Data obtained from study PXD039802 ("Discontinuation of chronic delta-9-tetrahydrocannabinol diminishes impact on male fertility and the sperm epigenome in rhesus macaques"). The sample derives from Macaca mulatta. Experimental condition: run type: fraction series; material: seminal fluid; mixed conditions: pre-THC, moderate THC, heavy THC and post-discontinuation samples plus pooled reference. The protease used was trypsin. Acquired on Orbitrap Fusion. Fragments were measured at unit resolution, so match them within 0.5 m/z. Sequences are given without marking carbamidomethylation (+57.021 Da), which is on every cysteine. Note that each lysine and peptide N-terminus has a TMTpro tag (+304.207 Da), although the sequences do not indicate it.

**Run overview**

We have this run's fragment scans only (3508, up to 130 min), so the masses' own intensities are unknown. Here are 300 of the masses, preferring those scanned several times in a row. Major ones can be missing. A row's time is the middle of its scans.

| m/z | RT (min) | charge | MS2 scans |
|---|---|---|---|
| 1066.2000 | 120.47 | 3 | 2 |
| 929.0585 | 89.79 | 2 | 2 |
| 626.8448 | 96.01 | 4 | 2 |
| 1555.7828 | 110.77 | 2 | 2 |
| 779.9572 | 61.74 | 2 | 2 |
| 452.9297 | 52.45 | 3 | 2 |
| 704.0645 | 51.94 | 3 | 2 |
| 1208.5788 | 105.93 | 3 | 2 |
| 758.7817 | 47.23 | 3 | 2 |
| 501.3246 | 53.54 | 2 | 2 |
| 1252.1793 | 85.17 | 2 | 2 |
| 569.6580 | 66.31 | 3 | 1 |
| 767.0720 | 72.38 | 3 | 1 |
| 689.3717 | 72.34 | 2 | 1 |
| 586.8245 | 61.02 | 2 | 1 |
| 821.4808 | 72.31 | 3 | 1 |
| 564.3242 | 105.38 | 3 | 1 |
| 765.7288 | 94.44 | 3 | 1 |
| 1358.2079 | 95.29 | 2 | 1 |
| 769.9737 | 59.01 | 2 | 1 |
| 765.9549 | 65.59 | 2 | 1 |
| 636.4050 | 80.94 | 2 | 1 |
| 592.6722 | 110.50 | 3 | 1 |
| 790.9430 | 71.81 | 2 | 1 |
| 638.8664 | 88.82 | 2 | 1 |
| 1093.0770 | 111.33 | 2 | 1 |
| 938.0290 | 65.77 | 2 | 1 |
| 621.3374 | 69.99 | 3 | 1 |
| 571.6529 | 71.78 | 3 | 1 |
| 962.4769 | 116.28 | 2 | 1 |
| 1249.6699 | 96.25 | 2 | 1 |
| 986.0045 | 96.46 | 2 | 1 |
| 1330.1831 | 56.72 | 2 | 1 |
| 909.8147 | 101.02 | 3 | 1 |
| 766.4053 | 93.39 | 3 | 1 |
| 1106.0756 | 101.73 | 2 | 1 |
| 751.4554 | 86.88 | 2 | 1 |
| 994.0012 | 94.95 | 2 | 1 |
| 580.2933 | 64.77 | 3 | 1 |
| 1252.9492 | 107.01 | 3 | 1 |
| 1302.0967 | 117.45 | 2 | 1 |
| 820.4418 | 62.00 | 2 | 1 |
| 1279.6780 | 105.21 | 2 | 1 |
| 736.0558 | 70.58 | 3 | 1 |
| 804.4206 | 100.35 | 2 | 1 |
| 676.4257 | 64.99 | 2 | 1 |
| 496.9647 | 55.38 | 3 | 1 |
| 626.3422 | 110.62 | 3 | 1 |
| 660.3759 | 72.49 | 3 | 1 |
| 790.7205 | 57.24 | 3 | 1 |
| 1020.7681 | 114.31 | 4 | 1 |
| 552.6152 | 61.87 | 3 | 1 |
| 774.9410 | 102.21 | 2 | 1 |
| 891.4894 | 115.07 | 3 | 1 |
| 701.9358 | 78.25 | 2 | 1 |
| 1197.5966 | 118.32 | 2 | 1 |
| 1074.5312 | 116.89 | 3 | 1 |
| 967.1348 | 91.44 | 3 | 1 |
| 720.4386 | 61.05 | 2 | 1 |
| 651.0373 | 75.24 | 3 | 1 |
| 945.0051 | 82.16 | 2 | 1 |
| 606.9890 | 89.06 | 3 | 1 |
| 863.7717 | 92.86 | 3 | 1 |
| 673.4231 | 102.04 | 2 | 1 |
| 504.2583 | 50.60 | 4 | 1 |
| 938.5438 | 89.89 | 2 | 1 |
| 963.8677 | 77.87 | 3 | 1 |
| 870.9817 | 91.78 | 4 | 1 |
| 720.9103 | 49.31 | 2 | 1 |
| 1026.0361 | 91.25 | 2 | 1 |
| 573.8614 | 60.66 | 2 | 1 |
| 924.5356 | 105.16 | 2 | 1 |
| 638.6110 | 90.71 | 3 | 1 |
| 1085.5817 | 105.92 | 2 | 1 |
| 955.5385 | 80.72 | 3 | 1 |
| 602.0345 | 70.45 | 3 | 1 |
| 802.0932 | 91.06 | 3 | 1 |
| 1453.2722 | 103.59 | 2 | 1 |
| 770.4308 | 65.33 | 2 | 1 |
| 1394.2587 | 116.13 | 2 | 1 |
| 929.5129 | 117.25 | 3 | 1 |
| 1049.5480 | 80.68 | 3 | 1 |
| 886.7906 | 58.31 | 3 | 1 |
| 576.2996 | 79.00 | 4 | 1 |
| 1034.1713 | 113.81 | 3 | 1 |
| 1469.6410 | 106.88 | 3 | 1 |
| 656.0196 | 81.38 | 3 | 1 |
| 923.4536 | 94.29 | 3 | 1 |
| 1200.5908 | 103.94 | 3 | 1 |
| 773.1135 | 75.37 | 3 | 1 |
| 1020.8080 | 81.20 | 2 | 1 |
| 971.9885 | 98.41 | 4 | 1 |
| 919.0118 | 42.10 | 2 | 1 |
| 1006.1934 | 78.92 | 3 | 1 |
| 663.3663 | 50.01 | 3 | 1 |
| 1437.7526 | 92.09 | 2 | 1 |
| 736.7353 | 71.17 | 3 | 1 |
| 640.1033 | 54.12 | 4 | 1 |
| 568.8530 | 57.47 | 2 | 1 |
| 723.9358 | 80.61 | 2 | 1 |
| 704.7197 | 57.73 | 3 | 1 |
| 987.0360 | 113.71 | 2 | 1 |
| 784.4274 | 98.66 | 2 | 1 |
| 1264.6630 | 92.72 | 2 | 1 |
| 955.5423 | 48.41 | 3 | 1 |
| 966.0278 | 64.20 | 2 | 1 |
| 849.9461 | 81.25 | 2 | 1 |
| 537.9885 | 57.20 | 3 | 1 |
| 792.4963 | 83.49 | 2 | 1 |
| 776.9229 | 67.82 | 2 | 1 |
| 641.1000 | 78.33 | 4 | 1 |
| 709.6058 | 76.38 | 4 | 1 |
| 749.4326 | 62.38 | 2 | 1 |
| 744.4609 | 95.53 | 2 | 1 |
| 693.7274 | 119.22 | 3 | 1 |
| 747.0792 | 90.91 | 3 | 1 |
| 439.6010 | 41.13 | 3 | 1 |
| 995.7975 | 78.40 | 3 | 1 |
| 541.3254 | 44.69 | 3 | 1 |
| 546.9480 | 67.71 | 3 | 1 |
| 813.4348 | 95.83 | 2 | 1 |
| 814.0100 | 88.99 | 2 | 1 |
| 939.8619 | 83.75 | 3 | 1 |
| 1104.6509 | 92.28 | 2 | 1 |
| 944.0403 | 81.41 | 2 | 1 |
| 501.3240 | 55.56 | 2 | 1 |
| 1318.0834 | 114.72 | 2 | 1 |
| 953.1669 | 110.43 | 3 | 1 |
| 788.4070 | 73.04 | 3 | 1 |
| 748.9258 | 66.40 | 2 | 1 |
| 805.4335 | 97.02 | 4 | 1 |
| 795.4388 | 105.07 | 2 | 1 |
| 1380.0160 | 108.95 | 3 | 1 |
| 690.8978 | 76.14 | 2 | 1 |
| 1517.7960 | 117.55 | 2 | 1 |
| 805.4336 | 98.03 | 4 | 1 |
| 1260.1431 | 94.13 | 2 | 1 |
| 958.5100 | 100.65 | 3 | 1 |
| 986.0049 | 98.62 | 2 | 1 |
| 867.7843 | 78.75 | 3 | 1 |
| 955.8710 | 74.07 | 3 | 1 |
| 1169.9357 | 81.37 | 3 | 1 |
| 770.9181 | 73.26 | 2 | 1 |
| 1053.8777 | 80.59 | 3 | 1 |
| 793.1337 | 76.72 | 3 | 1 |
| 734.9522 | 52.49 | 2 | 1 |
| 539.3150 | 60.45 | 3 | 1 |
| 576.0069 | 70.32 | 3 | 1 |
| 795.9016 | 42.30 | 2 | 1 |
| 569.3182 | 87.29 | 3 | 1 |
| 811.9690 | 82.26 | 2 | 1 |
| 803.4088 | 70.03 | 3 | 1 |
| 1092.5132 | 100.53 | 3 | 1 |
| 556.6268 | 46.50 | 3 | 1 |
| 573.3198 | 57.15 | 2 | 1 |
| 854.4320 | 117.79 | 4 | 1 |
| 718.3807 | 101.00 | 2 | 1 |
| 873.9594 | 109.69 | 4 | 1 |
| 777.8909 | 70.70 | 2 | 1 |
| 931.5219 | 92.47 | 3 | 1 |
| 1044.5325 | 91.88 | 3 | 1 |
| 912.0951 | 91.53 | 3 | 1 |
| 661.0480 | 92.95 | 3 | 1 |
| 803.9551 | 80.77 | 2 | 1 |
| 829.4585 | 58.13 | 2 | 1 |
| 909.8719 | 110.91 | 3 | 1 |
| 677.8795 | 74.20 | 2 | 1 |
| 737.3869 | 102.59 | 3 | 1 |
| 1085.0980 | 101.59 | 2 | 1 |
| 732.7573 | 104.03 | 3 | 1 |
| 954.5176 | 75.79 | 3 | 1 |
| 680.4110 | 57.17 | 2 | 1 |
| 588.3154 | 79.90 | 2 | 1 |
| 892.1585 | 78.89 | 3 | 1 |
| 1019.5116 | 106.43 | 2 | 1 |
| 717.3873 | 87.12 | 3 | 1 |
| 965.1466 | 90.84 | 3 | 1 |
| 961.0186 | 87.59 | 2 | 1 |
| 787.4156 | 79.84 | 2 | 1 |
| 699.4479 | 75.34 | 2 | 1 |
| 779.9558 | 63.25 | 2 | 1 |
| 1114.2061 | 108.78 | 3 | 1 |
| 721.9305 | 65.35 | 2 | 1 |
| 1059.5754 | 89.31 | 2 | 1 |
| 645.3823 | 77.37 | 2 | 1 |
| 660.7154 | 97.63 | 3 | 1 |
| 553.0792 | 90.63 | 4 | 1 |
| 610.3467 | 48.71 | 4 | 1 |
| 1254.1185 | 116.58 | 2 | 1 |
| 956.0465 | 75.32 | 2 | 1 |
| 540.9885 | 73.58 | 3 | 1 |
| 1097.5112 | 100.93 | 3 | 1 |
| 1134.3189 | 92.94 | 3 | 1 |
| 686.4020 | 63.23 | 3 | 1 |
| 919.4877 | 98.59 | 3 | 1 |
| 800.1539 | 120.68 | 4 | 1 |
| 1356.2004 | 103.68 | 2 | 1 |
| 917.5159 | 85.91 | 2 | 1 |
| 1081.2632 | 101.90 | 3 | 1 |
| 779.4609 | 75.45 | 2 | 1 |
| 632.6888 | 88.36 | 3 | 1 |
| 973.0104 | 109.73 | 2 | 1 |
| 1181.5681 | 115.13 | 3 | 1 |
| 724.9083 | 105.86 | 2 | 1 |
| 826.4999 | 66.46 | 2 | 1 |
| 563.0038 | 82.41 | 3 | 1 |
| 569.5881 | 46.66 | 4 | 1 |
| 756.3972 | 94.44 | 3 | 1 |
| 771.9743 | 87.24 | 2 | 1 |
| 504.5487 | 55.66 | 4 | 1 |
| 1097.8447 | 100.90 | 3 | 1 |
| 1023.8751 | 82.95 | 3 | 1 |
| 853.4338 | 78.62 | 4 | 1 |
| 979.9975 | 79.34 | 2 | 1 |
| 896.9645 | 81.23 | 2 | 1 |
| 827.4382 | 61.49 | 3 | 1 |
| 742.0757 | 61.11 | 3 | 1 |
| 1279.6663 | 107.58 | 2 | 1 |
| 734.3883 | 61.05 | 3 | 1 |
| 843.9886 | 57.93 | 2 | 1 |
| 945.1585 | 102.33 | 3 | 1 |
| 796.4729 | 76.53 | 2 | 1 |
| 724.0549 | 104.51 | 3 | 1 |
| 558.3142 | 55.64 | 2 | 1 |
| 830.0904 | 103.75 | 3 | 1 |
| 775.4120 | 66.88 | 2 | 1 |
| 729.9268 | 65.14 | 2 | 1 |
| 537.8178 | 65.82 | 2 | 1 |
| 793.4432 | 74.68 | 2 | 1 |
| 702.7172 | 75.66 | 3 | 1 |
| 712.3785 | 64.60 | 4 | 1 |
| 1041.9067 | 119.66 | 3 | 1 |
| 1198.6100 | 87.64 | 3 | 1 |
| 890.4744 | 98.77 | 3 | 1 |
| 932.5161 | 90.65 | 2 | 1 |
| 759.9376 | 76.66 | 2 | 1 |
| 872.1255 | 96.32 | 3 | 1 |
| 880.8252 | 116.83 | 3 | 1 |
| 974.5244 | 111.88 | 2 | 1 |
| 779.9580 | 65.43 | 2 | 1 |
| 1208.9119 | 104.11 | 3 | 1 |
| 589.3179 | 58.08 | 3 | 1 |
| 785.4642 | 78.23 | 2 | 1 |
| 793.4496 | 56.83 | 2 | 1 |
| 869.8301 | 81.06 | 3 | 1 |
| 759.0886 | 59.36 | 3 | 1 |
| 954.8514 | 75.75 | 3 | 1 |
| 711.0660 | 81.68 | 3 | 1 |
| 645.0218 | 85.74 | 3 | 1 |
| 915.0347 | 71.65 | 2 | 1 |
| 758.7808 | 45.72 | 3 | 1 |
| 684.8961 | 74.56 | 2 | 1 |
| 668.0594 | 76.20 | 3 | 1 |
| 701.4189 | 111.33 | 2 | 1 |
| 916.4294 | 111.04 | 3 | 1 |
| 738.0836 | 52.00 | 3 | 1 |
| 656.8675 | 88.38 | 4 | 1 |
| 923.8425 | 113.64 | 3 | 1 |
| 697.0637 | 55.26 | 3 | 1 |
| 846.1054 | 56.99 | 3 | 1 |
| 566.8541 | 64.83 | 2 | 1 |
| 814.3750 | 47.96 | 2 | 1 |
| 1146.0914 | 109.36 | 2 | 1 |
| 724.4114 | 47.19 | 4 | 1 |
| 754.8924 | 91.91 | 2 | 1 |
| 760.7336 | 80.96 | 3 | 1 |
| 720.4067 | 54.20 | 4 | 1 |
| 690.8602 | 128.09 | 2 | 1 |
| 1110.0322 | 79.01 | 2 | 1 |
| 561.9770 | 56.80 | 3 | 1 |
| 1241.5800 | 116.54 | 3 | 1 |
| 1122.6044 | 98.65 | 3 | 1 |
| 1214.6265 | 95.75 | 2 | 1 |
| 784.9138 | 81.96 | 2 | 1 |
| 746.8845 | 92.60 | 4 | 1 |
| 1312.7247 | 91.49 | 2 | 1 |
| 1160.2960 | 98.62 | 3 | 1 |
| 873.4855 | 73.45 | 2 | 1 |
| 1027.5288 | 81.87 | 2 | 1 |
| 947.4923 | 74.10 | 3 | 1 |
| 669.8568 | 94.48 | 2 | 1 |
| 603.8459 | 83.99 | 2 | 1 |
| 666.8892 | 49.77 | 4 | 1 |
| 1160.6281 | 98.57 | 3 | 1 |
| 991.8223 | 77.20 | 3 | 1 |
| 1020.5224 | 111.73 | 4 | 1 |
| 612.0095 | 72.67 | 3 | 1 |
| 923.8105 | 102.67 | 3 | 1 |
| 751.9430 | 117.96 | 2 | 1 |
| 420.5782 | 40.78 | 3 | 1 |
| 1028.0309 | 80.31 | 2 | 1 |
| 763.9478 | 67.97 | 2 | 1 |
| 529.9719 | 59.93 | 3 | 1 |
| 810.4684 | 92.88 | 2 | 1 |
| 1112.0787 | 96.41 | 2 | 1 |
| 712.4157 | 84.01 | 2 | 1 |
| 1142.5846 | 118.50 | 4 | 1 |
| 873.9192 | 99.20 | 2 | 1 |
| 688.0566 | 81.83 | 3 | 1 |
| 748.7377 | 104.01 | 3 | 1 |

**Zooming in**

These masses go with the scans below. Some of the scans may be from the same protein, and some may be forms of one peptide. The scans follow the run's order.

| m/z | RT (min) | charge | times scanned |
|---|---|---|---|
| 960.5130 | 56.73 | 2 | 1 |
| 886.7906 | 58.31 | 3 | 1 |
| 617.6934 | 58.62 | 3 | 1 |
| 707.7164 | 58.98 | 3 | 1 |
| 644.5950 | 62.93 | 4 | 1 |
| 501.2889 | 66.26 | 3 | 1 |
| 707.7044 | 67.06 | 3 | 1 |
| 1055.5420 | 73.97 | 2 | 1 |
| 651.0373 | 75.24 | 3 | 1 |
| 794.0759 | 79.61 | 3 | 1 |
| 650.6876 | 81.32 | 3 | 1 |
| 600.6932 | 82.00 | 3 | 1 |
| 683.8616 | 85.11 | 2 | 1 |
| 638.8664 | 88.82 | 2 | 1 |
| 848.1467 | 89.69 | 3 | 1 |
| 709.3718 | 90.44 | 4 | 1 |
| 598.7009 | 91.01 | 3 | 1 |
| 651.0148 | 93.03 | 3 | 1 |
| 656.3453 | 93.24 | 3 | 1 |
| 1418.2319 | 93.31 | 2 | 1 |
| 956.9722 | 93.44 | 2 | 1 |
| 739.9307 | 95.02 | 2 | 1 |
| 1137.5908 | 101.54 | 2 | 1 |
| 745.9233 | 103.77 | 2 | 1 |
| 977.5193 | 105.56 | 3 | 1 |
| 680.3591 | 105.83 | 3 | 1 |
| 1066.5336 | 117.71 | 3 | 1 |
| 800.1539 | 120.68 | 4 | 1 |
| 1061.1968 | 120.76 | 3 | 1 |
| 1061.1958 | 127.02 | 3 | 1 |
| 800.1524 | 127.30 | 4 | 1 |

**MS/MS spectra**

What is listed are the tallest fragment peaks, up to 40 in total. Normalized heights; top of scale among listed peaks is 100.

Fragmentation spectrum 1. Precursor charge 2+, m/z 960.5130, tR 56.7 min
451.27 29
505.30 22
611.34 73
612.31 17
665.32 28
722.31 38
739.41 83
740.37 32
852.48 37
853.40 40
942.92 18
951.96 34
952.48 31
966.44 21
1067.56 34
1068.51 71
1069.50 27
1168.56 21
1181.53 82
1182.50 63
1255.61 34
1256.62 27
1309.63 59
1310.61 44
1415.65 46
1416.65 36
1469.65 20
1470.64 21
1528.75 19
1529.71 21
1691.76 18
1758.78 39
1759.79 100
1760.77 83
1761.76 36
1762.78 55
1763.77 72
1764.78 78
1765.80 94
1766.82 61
Matched peaks: y1 = 451.27, y2 = 611.34, y3 = 739.41, y4 = 852.48, y5 = 966.44, y6 = 1067.56, y7 = 1168.56, y8 = 1255.61, y9 = 1415.65, y10 = 1528.75, b2 = 505.30, b3 = 665.32, b5 = 853.40, b7 = 1068.51, b8 = 1181.53, b9 = 1309.63, b10 = 1469.65, y3-NH3 = 722.31, prec-H2O++ = 951.96, prec-NH3++ = 952.48, y2 M+1 = 612.31, y3 M+1 = 740.37, b7 M+1 = 1069.50, b8 M+1 = 1182.50, y8 M+1 = 1256.62, b9 M+1 = 1310.61, y9 M+1 = 1416.65, b10 M+1 = 1470.64, y10 M+1 = 1529.71
Top hit: SICSTTNIQCK, 0.99

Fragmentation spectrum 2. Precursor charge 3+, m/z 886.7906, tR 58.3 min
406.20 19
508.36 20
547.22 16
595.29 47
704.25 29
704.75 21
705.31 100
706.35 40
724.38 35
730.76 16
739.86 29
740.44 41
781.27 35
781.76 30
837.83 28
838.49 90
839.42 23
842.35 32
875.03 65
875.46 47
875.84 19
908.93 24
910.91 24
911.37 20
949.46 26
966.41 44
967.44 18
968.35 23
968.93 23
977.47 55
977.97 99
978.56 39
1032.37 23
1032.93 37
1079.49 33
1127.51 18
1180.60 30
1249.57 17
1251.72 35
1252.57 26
Matched peaks: y2 = 508.36, y3 = 595.29, y4 = 724.38, y5 = 838.49, y6 = 966.41, y7 = 1079.49, y8 = 1180.60, y9 = 1251.72, y13++ = 908.93, y14++ = 977.97, y17++ = 1127.51, b1 = 406.20, b4 = 705.31, b5 = 842.35, b7++ = 547.22, b9++ = 704.25, b10++ = 739.86, b13++ = 910.91, b15++ = 1032.93, y6-NH3 = 949.46, b12-H2O++ = 837.83, b10-H2O++ or b17-H2O+++ = 730.76, b14++ or y14-H2O++ = 968.35, b4 M+1 = 706.35, y5 M+1 = 839.42, y6 M+1 = 967.44, y9 M+1 = 1252.57
Top hit: TPSDHHNWQATLQNESGK, 0.99

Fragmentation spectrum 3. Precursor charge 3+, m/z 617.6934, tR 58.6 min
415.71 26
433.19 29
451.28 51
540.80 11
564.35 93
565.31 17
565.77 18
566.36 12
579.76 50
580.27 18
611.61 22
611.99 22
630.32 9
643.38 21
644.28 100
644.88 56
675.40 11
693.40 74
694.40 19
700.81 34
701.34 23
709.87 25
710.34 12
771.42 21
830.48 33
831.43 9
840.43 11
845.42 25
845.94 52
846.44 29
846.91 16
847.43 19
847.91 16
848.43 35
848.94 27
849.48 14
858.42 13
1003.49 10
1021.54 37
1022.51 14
Matched peaks: y1 = 451.28, y2 = 564.35, y3 = 693.40, y4 = 830.48, y4++ = 415.71, y6++ = 540.80, y9++ = 709.87, b1 = 433.19, b3 = 643.38, b4 = 771.42, b5 = 858.42, b6 = 1021.54, b7++ = 579.76, b8++ = 644.28, b9++ = 700.81, y3-H2O = 675.40, b5-H2O = 840.43, b6-H2O = 1003.49, prec-H2O+++ = 611.61, y2 M+1 = 565.31, y3 M+1 = 694.40, y4 M+1 = 831.43, b6 M+1 = 1022.51
Top hit: QPLQSYHELK, 0.99

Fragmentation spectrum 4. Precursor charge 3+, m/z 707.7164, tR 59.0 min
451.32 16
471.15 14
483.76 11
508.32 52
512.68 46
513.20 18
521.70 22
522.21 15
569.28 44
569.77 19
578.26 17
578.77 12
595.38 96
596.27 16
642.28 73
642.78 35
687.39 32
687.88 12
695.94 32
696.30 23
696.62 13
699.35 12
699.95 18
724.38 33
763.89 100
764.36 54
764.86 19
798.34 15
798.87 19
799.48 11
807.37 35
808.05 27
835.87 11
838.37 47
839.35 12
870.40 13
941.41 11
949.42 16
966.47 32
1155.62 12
Against scan 2, the neutral mass is about 537.22 Da lighter. Recurring here: scan 2's y2, y3, y4, y5 and y6. Moved by the same mass, divided by the ion's charge: scan 2's b10++ to 471.15 (b5++ here), b13++ to 642.28 (b8++ here), b15++ to 763.89 (b10++ here).
Matched peaks: y1 = 451.32, y2 = 508.32, y3 = 595.38, y4 = 724.38, y5 = 838.37, y6 = 966.47, y6++ = 483.76, b4 = 870.40, b5 = 941.41, b5++ = 471.15, b6++ = 521.70, b7 = 1155.62, b7++ = 578.77, b8++ = 642.28, b9++ = 699.35, b10++ = 763.89, b11++ = 807.37, b12++ = 835.87, y6-NH3 = 949.42, b7-H2O++ = 569.28, b11-H2O++ = 798.34, b6-NH3++ or b6-H2O++ = 513.20, y3 M+1 = 596.27, y5 M+1 = 839.35
Top hit: HNWQATLQNESGK, 0.99

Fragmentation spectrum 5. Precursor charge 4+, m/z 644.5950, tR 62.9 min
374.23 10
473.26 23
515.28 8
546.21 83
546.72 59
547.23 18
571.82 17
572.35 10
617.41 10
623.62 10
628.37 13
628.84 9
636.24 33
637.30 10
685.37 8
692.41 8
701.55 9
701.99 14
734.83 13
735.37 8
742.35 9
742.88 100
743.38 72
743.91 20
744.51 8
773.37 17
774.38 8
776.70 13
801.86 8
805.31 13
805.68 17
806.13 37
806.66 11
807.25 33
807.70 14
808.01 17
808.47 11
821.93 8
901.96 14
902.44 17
Matched peaks: y4 = 374.23, y5 = 473.26, y6 = 636.24, y7 = 773.37, y10++ = 546.21, b3++ = 515.28, b4++ = 571.82, b5++ = 628.37, b6++ = 685.37, b7++ = 742.88, b9++ = 821.93, b10++ = 902.44, b12+++ = 701.99, y6 M+1 = 637.30, y7 M+1 = 774.38
Top hit: KEYILNDTGCHYVGAAR, 0.99

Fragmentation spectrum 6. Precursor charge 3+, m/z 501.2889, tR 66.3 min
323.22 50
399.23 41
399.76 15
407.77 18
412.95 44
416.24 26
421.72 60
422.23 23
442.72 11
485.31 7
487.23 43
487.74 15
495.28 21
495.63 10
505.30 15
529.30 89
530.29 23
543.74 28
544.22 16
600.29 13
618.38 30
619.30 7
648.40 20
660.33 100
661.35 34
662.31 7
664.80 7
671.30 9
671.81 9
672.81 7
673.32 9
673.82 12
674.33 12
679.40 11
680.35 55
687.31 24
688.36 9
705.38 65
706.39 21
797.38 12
Matched peaks: y3 = 416.24, y4 = 529.30, y5 = 660.33, y6 = 797.38, y6++ = 399.23, y7++ = 442.72, b2 = 505.30, b3 = 618.38, b4 = 705.38, b5++ = 421.72, b6++ = 487.74, b7++ = 543.74, b9++ = 664.80, b5-H2O++ = 412.95, b8++ or b3-H2O = 600.29, prec-H2O+++ = 495.28, y4 M+1 = 530.29, b3 M+1 = 619.30, y5 M+1 = 661.35, b4 M+1 = 706.39
Top hit: AELSHMLIQR, 0.99

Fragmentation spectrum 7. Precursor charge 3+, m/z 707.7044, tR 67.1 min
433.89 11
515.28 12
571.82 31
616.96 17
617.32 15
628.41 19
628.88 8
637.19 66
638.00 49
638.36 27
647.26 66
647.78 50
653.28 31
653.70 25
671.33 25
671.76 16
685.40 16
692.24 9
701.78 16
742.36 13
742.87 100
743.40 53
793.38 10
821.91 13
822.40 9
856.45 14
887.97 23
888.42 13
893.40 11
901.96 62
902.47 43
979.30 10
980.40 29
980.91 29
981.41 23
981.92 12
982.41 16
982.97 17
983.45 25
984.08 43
Against scan 5, this peptide measures about 454.26 Da lighter. The peaks in common include that scan's b3++, b4++, b6++, b7++, b9++ and b10++.
Matched peaks: y5 = 637.19, y8 = 979.30, b3++ = 515.28, b4++ = 571.82, b6++ = 685.40, b7++ = 742.87, b8++ = 793.38, b9++ = 821.91, b10++ = 901.96, b11+++ = 647.78, y7++ or b2++ = 433.89, y10++ or b5++ = 628.41, prec-H2O+++ = 701.78
Top hit: KEYILNDTGCHY, 0.99

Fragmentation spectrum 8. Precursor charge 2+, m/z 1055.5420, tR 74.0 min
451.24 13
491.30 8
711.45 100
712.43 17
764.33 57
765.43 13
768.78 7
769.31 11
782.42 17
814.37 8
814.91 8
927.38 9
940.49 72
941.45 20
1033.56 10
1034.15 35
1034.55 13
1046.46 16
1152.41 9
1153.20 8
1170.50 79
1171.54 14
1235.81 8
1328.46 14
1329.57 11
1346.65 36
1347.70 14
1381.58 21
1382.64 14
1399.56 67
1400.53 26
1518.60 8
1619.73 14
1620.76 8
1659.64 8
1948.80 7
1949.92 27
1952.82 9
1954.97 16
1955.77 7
Matched peaks: y1 = 451.24, y3 = 711.45, y4 = 782.42, y6 = 940.49, y9 = 1346.65, y11 = 1518.60, y12 = 1619.73, b1 = 491.30, b4 = 764.33, b5 = 927.38, b7 = 1170.50, b9 = 1328.46, b10 = 1399.56, b12 = 1659.64, b7-H2O = 1152.41, b10-H2O = 1381.58, prec-H2O++ = 1046.46, y3 M+1 = 712.43, y6 M+1 = 941.45, b7 M+1 = 1171.54, y9 M+1 = 1347.70, b10-H2O M+1 = 1382.64, b10 M+1 = 1400.53, y12 M+1 = 1620.76
Top hit: WTGDYQDGTAPYK, 0.99

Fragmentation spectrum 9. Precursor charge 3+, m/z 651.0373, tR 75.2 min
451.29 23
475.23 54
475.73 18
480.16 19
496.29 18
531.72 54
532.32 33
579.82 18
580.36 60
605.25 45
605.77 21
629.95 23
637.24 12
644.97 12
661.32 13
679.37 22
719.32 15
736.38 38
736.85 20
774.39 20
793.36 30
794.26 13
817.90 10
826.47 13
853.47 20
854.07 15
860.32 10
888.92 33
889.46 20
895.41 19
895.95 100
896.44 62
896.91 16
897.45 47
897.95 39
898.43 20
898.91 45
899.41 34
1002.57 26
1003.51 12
Matched peaks: y4 = 480.16, y7 = 793.36, y8++ = 475.23, b4 = 661.32, b5 = 774.39, b7 = 1002.57, b8++ = 579.82, b11++ = 736.38, b12++ = 817.90, b13++ = 853.47, b14++ = 888.92, y7 M+1 = 794.26, b7 M+1 = 1003.51
Top hit: TALALLDRPSEYAAR, 0.99

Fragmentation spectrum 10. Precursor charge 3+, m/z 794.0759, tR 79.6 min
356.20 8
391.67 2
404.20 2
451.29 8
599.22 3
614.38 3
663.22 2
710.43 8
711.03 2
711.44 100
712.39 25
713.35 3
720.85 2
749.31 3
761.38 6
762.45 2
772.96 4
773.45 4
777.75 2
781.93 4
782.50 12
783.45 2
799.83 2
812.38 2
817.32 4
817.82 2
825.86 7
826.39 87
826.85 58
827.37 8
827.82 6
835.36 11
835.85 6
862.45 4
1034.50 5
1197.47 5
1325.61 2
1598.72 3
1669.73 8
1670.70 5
Against scan 8, the neutral mass is about 270.14 Da heavier. The peaks in common include scan 8's y1, y3 and y4. Moved by the same mass: that scan's b1 to 761.38 (b4 here), b4 to 1034.50 (b7 here), b5 to 1197.47 (b8 here), b9 to 1598.72 (b12 here), b10 to 1669.73 (b13 here).
Matched peaks: y1 = 451.29, y2 = 614.38, y3 = 711.44, y3++ = 356.20, y4 = 782.50, y4++ = 391.67, b1 = 404.20, b4 = 761.38, b5 = 862.45, b7 = 1034.50, b8 = 1197.47, b8++ = 599.22, b9 = 1325.61, b9++ = 663.22, b11++ = 749.31, b12 = 1598.72, b13 = 1669.73, b13++ = 835.36, b13-H2O++ = 826.39, y3 M+1 = 712.39, b4 M+1 = 762.45, y4 M+1 = 783.45, b13 M+1 = 1670.70
Top hit: VGNWTGDYQDGTAPYK, 0.99

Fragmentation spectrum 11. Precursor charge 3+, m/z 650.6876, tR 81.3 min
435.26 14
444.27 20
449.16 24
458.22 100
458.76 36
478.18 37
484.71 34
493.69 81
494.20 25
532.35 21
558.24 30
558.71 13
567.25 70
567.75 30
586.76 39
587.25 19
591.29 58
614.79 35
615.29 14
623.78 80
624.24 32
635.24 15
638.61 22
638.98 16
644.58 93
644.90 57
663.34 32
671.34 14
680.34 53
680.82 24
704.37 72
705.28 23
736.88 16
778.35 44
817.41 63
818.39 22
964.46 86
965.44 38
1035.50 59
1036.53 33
Matched peaks: y4 = 478.18, y5 = 591.29, y6 = 704.37, y7 = 817.41, y8 = 964.46, y9 = 1035.50, y10++ = 586.76, b2 = 532.35, b3 = 663.34, b4 = 778.35, b5++ = 458.22, b6++ = 493.69, b7++ = 567.25, b8++ = 623.78, b9++ = 680.34, b10++ = 736.88, b7-H2O++ = 558.24, b9-H2O++ = 671.34, b8-NH3++ or b8-H2O++ = 615.29, a3 or y11-H2O++ = 635.24, y6 M+1 = 705.28, y7 M+1 = 818.39, y8 M+1 = 965.44, y9 M+1 = 1036.53
Top hit: QVMDHAFLLLSSER, 0.99

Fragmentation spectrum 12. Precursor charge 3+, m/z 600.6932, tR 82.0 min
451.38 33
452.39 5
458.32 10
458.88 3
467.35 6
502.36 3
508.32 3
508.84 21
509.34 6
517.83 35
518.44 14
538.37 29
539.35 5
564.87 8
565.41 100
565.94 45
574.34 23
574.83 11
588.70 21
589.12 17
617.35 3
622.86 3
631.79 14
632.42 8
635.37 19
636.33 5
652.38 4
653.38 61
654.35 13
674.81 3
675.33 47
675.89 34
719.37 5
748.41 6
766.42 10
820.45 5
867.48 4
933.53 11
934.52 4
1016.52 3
Matched peaks: y1 = 451.38, y2 = 538.37, y3 = 653.38, y4 = 766.42, y5 = 867.48, b4 = 719.37, b5 = 820.45, b6 = 933.53, b6++ = 467.35, b7++ = 517.83, b8++ = 574.34, b9++ = 631.79, b10++ = 675.33, y3-H2O = 635.37, y4-H2O = 748.41, b6-H2O++ = 458.32, b7-H2O++ = 508.84, b8-H2O++ = 565.41, b9-H2O++ = 622.86, y1 M+1 = 452.39, y2 M+1 = 539.35, y3 M+1 = 654.35, b6 M+1 = 934.52
Top hit: VSEVTLTLDSK, 0.99

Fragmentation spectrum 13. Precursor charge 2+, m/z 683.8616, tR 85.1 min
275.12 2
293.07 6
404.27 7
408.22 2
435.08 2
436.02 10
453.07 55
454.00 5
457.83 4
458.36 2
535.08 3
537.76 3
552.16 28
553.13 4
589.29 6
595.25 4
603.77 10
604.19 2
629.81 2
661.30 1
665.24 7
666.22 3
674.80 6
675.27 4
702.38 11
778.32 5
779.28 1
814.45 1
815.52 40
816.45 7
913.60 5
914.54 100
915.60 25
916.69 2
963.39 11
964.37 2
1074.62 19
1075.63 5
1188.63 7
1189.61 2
Matched peaks: y2 = 293.07, y3 = 453.07, y4 = 552.16, y5 = 665.24, y6 = 778.32, y8 = 963.39, b1 = 404.27, b3 = 589.29, b4 = 702.38, b5 = 815.52, b6 = 914.54, b7 = 1074.62, b8 = 1188.63, y2-H2O = 275.12, y3-H2O = 435.08, y3-NH3 = 436.02, y4-NH3 = 535.08, prec-H2O++ = 674.80, y3 M+1 = 454.00, y4 M+1 = 553.13, y5 M+1 = 666.22, y6 M+1 = 779.28, b5 M+1 = 816.45, b6 M+1 = 915.60, y8 M+1 = 964.37, b7 M+1 = 1075.63, b8 M+1 = 1189.61
Top hit: VGQLLVCNC, 0.99

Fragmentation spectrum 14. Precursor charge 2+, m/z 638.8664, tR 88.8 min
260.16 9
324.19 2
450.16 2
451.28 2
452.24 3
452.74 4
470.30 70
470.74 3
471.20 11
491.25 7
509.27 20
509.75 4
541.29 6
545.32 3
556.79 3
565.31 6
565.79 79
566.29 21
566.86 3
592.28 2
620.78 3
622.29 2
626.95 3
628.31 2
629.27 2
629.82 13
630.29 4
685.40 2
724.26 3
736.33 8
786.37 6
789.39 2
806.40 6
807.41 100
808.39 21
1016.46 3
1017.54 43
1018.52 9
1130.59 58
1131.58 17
Matched peaks: y2 = 260.16, y4 = 470.30, y5 = 541.29, y6 = 628.31, y7 = 685.40, y8 = 786.37, b1 = 491.25, b2 = 592.28, b4 = 736.33, b5 = 807.41, b7 = 1017.54, b8 = 1130.59, y4-H2O = 452.24, b5-H2O = 789.39, prec-H2O++ = 629.82, b5 M+1 = 808.39, b7 M+1 = 1018.52, b8 M+1 = 1131.58
Top hit: WTGSAPILQ, 0.99

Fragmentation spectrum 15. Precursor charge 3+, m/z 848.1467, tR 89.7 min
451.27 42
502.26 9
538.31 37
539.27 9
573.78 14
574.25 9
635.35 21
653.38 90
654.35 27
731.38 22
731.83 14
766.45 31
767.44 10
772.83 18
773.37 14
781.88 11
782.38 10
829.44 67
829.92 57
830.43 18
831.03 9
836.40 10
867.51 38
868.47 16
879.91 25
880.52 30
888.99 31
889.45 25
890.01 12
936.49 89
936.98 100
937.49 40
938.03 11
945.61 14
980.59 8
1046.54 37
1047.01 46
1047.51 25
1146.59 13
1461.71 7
Against scan 12, this peptide measures about 742.36 Da heavier. Shared peaks include scan 12's y1, y2, y3, y4 and y5. Moved by the same mass, divided by the ion's charge: scan 12's b4 to 1461.71 (b11 here), b7++ to 888.99 (b14++ here), b8++ to 945.61 (b15++ here), b10++ to 1047.01 (b17++ here).
Matched peaks: y1 = 451.27, y2 = 538.31, y3 = 653.38, y4 = 766.45, y5 = 867.51, y6 = 980.59, b8 = 1146.59, b8++ = 573.78, b11 = 1461.71, b11++ = 731.38, b12++ = 781.88, b14++ = 888.99, b15++ = 945.61, b17++ = 1047.01, y3-H2O = 635.35, b12-H2O++ = 772.83, b13-H2O++ = 829.44, b14-H2O++ = 879.91, b15-H2O++ = 936.49, y2 M+1 = 539.27, y3 M+1 = 654.35, y4 M+1 = 767.44, y5 M+1 = 868.47
Top hit: TSQIQGQVSEVTLTLDSK, 0.99

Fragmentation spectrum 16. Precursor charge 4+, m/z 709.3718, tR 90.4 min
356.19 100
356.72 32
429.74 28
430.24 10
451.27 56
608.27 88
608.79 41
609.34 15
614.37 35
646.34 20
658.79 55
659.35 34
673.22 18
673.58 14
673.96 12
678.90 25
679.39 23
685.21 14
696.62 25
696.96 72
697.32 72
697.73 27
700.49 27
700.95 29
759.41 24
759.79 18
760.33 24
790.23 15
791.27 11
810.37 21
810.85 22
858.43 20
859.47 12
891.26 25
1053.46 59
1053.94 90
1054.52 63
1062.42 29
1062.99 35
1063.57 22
Relative to scan 10, this peptide measures about 454.25 Da heavier. Shared peaks include scan 10's y1, y2 and y3++. Moved by the same mass: scan 10's b1 to 858.43 (b6 here).
Matched peaks: y1 = 451.27, y2 = 614.37, y3++ = 356.19, y9++ = 673.96, y11++ = 759.79, y12++ = 810.85, b4 = 646.34, b5 = 759.41, b6 = 858.43, b10++ = 658.79, b18++ = 1062.99, b18-H2O++ = 1053.46, b6 M+1 = 859.47
Top hit: GQGVLVGNWTGDYQDGTAPYK, 0.90

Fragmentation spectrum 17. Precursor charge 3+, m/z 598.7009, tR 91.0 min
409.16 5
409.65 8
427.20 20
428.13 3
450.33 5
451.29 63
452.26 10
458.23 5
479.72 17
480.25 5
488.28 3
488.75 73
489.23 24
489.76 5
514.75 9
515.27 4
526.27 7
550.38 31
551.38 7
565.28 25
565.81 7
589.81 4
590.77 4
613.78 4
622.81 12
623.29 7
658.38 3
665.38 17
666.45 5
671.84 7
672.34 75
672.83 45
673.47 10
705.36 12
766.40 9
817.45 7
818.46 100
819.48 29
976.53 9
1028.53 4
Matched peaks: y1 = 451.29, y2 = 550.38, y3 = 665.38, y4 = 766.40, y6 = 976.53, y6++ = 488.75, b4 = 705.36, b5 = 818.46, b5++ = 409.65, b6++ = 458.23, b7 = 1028.53, b7++ = 514.75, b8++ = 565.28, b9++ = 622.81, b10++ = 672.34, y6-H2O++ = 479.72, b9-H2O++ = 613.78, y1 M+1 = 452.26, y2 M+1 = 551.38, y3 M+1 = 666.45, b5 M+1 = 819.48
Top hit: N(deam)TLAIPLTDVK, 0.95

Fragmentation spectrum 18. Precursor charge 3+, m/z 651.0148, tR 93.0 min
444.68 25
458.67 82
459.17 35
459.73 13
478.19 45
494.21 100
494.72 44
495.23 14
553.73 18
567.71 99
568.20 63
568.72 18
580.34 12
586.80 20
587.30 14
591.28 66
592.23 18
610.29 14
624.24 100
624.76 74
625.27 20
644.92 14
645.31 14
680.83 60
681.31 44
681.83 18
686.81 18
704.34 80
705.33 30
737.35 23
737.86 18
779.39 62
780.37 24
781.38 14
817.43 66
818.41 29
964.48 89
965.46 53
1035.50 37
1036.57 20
Relative to scan 11, this peptide measures about 0.98 Da heavier. The peaks in common include that scan's b10++, y4, y5, y6, y7, y8, y9 and y10++.
Matched peaks: y4 = 478.19, y5 = 591.28, y6 = 704.34, y7 = 817.43, y8 = 964.48, y9 = 1035.50, y10++ = 586.80, b4 = 779.39, b5++ = 458.67, b6++ = 494.21, b7++ = 567.71, b8++ = 624.24, b9++ = 680.83, b10++ = 737.35, prec-H2O+++ = 645.31, y5 M+1 = 592.23, y6 M+1 = 705.33, b4 M+1 = 780.37, y7 M+1 = 818.41, y8 M+1 = 965.46, y9 M+1 = 1036.57
Top hit: Q(deam)VMDHAFLLLSSER, 0.90

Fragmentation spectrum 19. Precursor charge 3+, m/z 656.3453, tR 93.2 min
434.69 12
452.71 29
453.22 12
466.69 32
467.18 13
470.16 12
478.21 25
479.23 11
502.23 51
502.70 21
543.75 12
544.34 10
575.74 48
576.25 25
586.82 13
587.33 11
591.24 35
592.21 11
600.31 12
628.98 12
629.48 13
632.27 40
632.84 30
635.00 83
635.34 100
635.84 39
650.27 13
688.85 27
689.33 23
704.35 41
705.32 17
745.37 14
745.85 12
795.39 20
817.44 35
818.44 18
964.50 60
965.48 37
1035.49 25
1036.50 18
Against scan 18, this peptide measures about 15.99 Da heavier. Recurring here: scan 18's y4, y5, y6, y7, y8, y9 and y10++. Moved by the same mass, divided by the ion's charge: scan 18's b4 to 795.39, b5++ to 466.69, b6++ to 502.23, b7++ to 575.74, b8++ to 632.27.
Matched peaks: y4 = 478.21, y5 = 591.24, y6 = 704.35, y7 = 817.44, y8 = 964.50, y9 = 1035.49, y10++ = 586.82, b4 = 795.39, b5++ = 466.69, b6++ = 502.23, b7++ = 575.74, b8++ = 632.27, b9++ = 688.85, b10++ = 745.37, prec-H2O+++ = 650.27, y4 M+1 = 479.23, y5 M+1 = 592.21, y6 M+1 = 705.32, y7 M+1 = 818.44, y8 M+1 = 965.48, y9 M+1 = 1036.50
Top hit: Q(deam)VM(ox)DHAFLLLSSER, 0.95

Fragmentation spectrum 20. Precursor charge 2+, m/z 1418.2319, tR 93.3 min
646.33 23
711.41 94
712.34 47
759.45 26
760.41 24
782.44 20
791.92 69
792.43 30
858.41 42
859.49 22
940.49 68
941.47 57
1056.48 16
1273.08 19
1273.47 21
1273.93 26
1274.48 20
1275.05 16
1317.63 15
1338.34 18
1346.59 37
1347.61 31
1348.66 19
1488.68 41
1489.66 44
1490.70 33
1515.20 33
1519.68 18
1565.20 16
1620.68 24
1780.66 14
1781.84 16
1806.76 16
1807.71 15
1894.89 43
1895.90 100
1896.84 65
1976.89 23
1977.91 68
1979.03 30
Compared with scan 16, this peptide measures about 0.99 Da heavier. Recurring here: scan 16's b4, b5 and b6.
Matched peaks: y3 = 711.41, y4 = 782.44, y6 = 940.49, y11 = 1519.68, y12 = 1620.68, y13 = 1806.76, y15 = 1977.91, b4 = 646.33, b5 = 759.45, b6 = 858.41, b12 = 1488.68, b15 = 1895.90, y3 M+1 = 712.34, b6 M+1 = 859.49, b12 M+1 = 1489.66, y13 M+1 = 1807.71, b15 M+1 = 1896.84, y15 M+1 = 1979.03
Top hit: GQGVLVGNWTGDYQ(deam)DGTAPYK, 0.75

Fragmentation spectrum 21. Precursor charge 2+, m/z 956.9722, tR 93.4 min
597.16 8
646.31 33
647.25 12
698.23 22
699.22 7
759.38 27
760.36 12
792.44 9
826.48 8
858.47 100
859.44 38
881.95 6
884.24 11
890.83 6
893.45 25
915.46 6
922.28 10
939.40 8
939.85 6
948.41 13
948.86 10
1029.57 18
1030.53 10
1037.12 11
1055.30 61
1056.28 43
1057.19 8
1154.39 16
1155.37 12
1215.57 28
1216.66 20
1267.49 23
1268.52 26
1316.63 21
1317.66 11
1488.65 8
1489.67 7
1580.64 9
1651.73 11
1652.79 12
Relative to scan 16, the neutral mass is about 921.53 Da lighter. Recurring here: scan 16's b4, b5 and b6.
Matched peaks: y5 = 597.16, y6 = 698.23, y7 = 884.24, y9 = 1055.30, y10 = 1154.39, y11 = 1267.49, b4 = 646.31, b5 = 759.38, b6 = 858.47, b7 = 915.46, b8 = 1029.57, b9 = 1215.57, b10 = 1316.63, b12 = 1488.65, b13 = 1651.73, prec-NH3++ = 948.86, b4 M+1 = 647.25, y6 M+1 = 699.22, b5 M+1 = 760.36, b6 M+1 = 859.44, b8 M+1 = 1030.53, y9 M+1 = 1056.28, y10 M+1 = 1155.37, b9 M+1 = 1216.66, b10 M+1 = 1317.66, b12 M+1 = 1489.67, b13 M+1 = 1652.79
Top hit: GQGVLVGNWTGDYQD, 0.99

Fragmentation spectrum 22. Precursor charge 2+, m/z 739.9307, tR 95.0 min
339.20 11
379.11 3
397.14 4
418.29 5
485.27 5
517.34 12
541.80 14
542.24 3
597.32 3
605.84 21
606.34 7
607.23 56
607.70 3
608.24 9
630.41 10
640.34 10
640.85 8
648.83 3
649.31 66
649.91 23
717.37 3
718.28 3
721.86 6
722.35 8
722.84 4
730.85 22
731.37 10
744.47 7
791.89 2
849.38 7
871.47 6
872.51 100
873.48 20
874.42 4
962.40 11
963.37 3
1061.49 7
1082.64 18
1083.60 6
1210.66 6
Matched peaks: y3 = 397.14, y5 = 607.23, y7 = 849.38, y8 = 962.40, y9 = 1061.49, b1 = 418.29, b2 = 517.34, b3 = 630.41, b4 = 744.47, b5 = 872.51, b7 = 1082.64, b8 = 1210.66, y3-H2O = 379.11, y6-H2O = 717.37, prec-H2O++ = 730.85, b5 M+1 = 873.48, y8 M+1 = 963.37, b7 M+1 = 1083.60
Top hit: LVLNQPLQSY, 0.99

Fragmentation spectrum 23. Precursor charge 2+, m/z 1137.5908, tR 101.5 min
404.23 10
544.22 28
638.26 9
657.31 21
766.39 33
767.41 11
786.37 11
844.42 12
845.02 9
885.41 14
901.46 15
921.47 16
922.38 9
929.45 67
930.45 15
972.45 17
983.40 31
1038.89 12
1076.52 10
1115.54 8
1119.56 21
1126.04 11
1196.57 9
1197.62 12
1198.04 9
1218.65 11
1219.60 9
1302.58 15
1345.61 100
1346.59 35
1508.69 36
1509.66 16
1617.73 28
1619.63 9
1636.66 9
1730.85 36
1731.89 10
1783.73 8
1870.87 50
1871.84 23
Matched peaks: y5 = 544.22, y6 = 657.31, y7 = 786.37, y8 = 885.41, y9 = 972.45, y10 = 1119.56, y12 = 1345.61, y13 = 1508.69, y14 = 1636.66, y15 = 1783.73, y16 = 1870.87, b1 = 404.23, b3 = 638.26, b4 = 766.39, b5 = 929.45, b8 = 1302.58, b11 = 1617.73, b12 = 1730.85, y14-NH3 = 1619.63, a5 = 901.46, b4 M+1 = 767.41, b5 M+1 = 930.45, y12 M+1 = 1346.59, y13 M+1 = 1509.66, b12 M+1 = 1731.89, y16 M+1 = 1871.84
Top hit: VSFQYPEFSVELPNTGR, 0.99

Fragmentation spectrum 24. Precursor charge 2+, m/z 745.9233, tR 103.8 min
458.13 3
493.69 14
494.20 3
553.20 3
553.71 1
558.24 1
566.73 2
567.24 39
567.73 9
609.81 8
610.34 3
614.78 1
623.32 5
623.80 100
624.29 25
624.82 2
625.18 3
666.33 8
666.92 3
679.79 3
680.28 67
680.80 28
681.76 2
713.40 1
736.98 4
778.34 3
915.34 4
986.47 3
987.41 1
Compared with scan 11, the neutral mass is about 459.21 Da lighter. The peaks in common include that scan's b4, b6++, b7++, b8++ and b9++.
Matched peaks: b4 = 778.34, b5 = 915.34, b6 = 986.47, b6++ = 493.69, b7++ = 567.24, b8++ = 623.80, b9++ = 680.28, prec-H2O++ = 736.98, b6 M+1 = 987.41
Top hit: QVMDHAFLLL, 0.99

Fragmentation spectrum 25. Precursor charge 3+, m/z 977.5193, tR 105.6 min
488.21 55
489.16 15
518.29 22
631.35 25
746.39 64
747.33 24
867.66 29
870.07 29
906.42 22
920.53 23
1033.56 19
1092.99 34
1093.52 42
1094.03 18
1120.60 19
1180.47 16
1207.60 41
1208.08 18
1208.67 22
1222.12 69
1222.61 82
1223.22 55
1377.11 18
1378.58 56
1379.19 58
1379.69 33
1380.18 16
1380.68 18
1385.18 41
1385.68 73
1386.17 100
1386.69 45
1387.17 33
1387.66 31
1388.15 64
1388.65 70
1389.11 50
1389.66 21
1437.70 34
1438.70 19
Matched peaks: nothing assigned
Top hit: unknown

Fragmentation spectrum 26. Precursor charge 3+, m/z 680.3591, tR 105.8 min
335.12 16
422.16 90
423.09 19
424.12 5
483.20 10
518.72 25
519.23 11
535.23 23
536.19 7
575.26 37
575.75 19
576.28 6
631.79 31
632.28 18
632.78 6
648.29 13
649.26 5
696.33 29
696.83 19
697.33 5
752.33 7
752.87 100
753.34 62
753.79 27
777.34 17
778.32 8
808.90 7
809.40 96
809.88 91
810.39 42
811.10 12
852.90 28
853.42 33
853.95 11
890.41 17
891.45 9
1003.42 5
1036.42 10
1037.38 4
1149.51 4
Matched peaks: y2 = 335.12, y3 = 422.16, y4 = 535.23, y5 = 648.29, y6 = 777.34, y7 = 890.41, y8 = 1003.42, b7++ = 483.20, b8 = 1036.42, b8++ = 518.72, b9 = 1149.51, b9++ = 575.26, b10++ = 631.79, b11++ = 696.33, b12++ = 752.87, b13++ = 809.40, b14++ = 853.42, y3 M+1 = 423.09, y4 M+1 = 536.19, y5 M+1 = 649.26, y6 M+1 = 778.32, y7 M+1 = 891.45, b8 M+1 = 1037.38
Top hit: GMGTNEAAIIEILSCR, 0.90

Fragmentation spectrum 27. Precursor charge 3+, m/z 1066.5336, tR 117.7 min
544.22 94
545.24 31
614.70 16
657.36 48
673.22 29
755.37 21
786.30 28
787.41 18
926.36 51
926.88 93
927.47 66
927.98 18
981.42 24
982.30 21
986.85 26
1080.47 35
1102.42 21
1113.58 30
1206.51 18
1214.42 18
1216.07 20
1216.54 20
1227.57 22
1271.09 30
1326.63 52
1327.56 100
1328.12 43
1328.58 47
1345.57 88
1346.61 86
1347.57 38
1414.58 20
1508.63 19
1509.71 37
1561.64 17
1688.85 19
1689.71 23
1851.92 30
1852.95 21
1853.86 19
Matched peaks: y5 = 544.22, y6 = 657.36, y7 = 786.30, y12 = 1345.57, y12++ = 673.22, y13 = 1508.63, y13++ = 755.37, y21++ = 1216.54, b6 = 981.42, b7 = 1080.47, b8 = 1227.57, b9 = 1326.63, b12 = 1688.85, b13 = 1851.92, b13++ = 926.88, b18++ = 1206.51, b19++ = 1271.09, b20++ = 1327.56, y10-NH3 = 1102.42, y5 M+1 = 545.24, y7 M+1 = 787.41, y12 M+1 = 1346.61, b12 M+1 = 1689.71, b13 M+1 = 1852.95
Top hit: EIM(ox)ASEVFVSFQYPEFSVELPNTGR at M+1, 0.55; or EIM(ox)ASEVFVSFQ(deam)YPEFSVELPNTGR, 0.25
The 1 Da shift has two readings: isotope or deamidation.

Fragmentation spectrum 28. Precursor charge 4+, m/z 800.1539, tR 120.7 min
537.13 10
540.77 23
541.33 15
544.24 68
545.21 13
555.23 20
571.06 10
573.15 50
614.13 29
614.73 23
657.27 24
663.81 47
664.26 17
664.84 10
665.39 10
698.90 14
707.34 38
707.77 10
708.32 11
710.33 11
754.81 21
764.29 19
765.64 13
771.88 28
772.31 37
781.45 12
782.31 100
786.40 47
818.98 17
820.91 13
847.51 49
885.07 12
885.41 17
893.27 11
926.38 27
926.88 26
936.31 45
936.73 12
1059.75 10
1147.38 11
Matched peaks: y5 = 544.24, y6 = 657.27, y7 = 786.40, y8 = 885.41, y13++ = 754.81, y14++ = 818.98, y16++ = 936.31, b13++ = 926.38, y5 M+1 = 545.21
Top hit: EIM(ox)ASEVFVSFQYPEFSVELPNTGR at M+1, 0.90

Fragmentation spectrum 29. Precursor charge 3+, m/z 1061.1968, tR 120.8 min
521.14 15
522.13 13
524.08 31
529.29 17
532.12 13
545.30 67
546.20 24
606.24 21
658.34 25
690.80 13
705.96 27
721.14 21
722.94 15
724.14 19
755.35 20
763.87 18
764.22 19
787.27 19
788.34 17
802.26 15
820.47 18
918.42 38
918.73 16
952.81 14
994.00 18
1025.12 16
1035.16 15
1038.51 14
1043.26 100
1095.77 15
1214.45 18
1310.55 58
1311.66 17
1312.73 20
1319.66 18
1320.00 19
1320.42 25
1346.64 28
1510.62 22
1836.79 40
Matched peaks: y5 = 545.30, y6 = 658.34, y7 = 787.27, y12 = 1346.64, y13++ = 755.35, b9 = 1310.55, b13++ = 918.42, b20++ = 1319.66, b2-H2O = 529.29, y5 M+1 = 546.20, b9 M+1 = 1311.66
Top hit: EIMASEVFVSFQYPEFSVELPN(deam)TGR, 0.85

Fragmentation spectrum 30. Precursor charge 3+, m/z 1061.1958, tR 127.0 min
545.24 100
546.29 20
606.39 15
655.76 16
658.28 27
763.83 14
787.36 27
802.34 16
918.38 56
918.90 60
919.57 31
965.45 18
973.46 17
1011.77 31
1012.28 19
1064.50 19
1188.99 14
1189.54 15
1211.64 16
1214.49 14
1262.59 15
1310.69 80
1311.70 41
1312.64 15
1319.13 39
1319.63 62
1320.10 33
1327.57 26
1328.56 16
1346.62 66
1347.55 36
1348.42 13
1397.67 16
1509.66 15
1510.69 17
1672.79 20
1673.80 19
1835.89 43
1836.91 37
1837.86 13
Same precursor as scan 29, but 6 min later. The peaks in common include scan 29's b9, b13++, b20++, y5, y6, y7 and y12.
Matched peaks: y5 = 545.24, y6 = 658.28, y7 = 787.36, y9 = 973.46, y12 = 1346.62, y13 = 1509.66, b6 = 965.45, b7 = 1064.50, b8 = 1211.64, b8++ = 606.39, b9 = 1310.69, b10 = 1397.67, b12 = 1672.79, b13 = 1835.89, b13++ = 918.90, b19++ = 1262.59, b20++ = 1319.63, b18-H2O++ = 1188.99, y5 M+1 = 546.29, b9 M+1 = 1311.70, y12 M+1 = 1347.55, y13 M+1 = 1510.69, b12 M+1 = 1673.80, b13 M+1 = 1836.91
Top hit: EIMASEVFVSFQYPEFSVELPN(deam)TGR, 0.85

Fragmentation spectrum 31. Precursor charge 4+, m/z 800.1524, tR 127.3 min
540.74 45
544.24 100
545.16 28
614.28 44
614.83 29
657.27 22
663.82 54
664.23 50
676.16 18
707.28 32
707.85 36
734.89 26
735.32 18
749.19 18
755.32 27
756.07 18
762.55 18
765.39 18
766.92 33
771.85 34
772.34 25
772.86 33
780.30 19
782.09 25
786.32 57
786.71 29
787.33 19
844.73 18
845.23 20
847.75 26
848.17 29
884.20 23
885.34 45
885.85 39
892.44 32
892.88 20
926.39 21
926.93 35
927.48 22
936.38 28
Matched peaks: y5 = 544.24, y6 = 657.27, y7 = 786.32, y8 = 885.34, y15++ = 892.44, b4 = 765.39, b12++ = 845.23, b13++ = 926.39, y5 M+1 = 545.16
Top hit: EIM(ox)ASEVFVSFQYPEFSVELPNTGR at M+1, 0.90

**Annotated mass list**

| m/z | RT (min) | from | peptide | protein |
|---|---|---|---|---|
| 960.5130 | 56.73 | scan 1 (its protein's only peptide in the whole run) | SICSTTNIQCK | RAB1 (rests on one peptide) |
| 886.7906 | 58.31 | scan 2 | TPSDHHNWQATLQNESGK | TGM4 |
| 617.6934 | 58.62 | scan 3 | QPLQSYHELK | TGM4 |
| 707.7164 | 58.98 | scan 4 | HNWQATLQNESGK | TGM4 |
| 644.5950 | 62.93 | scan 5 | KEYILNDTGCHYVGAAR | TGM4 |
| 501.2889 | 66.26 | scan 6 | AELSHMLIQR | MAN2A1 |
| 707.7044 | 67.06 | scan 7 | KEYILNDTGCHY | TGM4 |
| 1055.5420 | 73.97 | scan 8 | WTGDYQDGTAPYK | TGM4 |
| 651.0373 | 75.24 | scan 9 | TALALLDRPSEYAAR | ANXA13 |
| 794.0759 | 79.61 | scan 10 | VGNWTGDYQDGTAPYK | TGM4 |
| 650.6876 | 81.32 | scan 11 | QVMDHAFLLLSSER | TGM4 |
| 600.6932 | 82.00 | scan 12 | VSEVTLTLDSK | TGM4 |
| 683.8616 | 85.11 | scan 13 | VGQLLVCNC | TGM4 |
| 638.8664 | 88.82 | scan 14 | WTGSAPILQ | TGM4 |
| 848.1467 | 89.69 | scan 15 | TSQIQGQVSEVTLTLDSK | TGM4 |
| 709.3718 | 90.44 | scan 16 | GQGVLVGNWTGDYQDGTAPYK | TGM4 |
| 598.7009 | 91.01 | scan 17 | N(deam)TLAIPLTDVK | TGM4 |
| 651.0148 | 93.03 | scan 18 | Q(deam)VMDHAFLLLSSER | TGM4 |
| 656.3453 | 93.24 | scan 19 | Q(deam)VM(ox)DHAFLLLSSER | TGM4 |
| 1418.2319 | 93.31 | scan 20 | GQGVLVGNWTGDYQ(deam)DGTAPYK (uncertain) | TGM4, if the peptide is right |
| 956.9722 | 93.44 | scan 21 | GQGVLVGNWTGDYQD | TGM4 |
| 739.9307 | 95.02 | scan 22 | LVLNQPLQSY | TGM4 |
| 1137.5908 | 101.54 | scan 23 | VSFQYPEFSVELPNTGR | TGM4 |
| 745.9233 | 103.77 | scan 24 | QVMDHAFLLL | TGM4 |
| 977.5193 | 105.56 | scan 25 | unassigned | - |
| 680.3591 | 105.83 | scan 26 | GMGTNEAAIIEILSCR | ANXA13 |
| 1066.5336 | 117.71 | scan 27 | EIM(ox)ASEVFVSFQYPEFSVELPNTGR at M+1 (uncertain) | TGM4, if the peptide is right |
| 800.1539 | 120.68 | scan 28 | EIM(ox)ASEVFVSFQYPEFSVELPNTGR at M+1 | TGM4 |
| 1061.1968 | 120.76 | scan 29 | EIMASEVFVSFQYPEFSVELPN(deam)TGR | TGM4 |
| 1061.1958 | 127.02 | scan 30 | EIMASEVFVSFQYPEFSVELPN(deam)TGR | TGM4 |
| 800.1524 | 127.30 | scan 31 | EIM(ox)ASEVFVSFQYPEFSVELPNTGR at M+1 | TGM4 |

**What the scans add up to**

- Scans 2, 3, 4, 5, 7, 8, 10, 11, 12, 13, 14, 15, 16, 17, 18, 19, 21, 22, 23, 24, 28, 29, 30 and 31: 19 peptides of Protein-glutamine gamma-glutamyltransferase 4 (TGM4, A0A5F8AHV0). These scans cover residues 46-59, 82-99, 156-172, 225-254, 449-462, 529-546, 574-607 and 611-621 of its 684 residues. Scans 20 and 27 may belong here too.
- Scans 9 and 26: 2 peptides of Annexin (ANXA13, A0A5F7ZE55). These scans cover residues 70-85 and 120-134 of its 357 residues.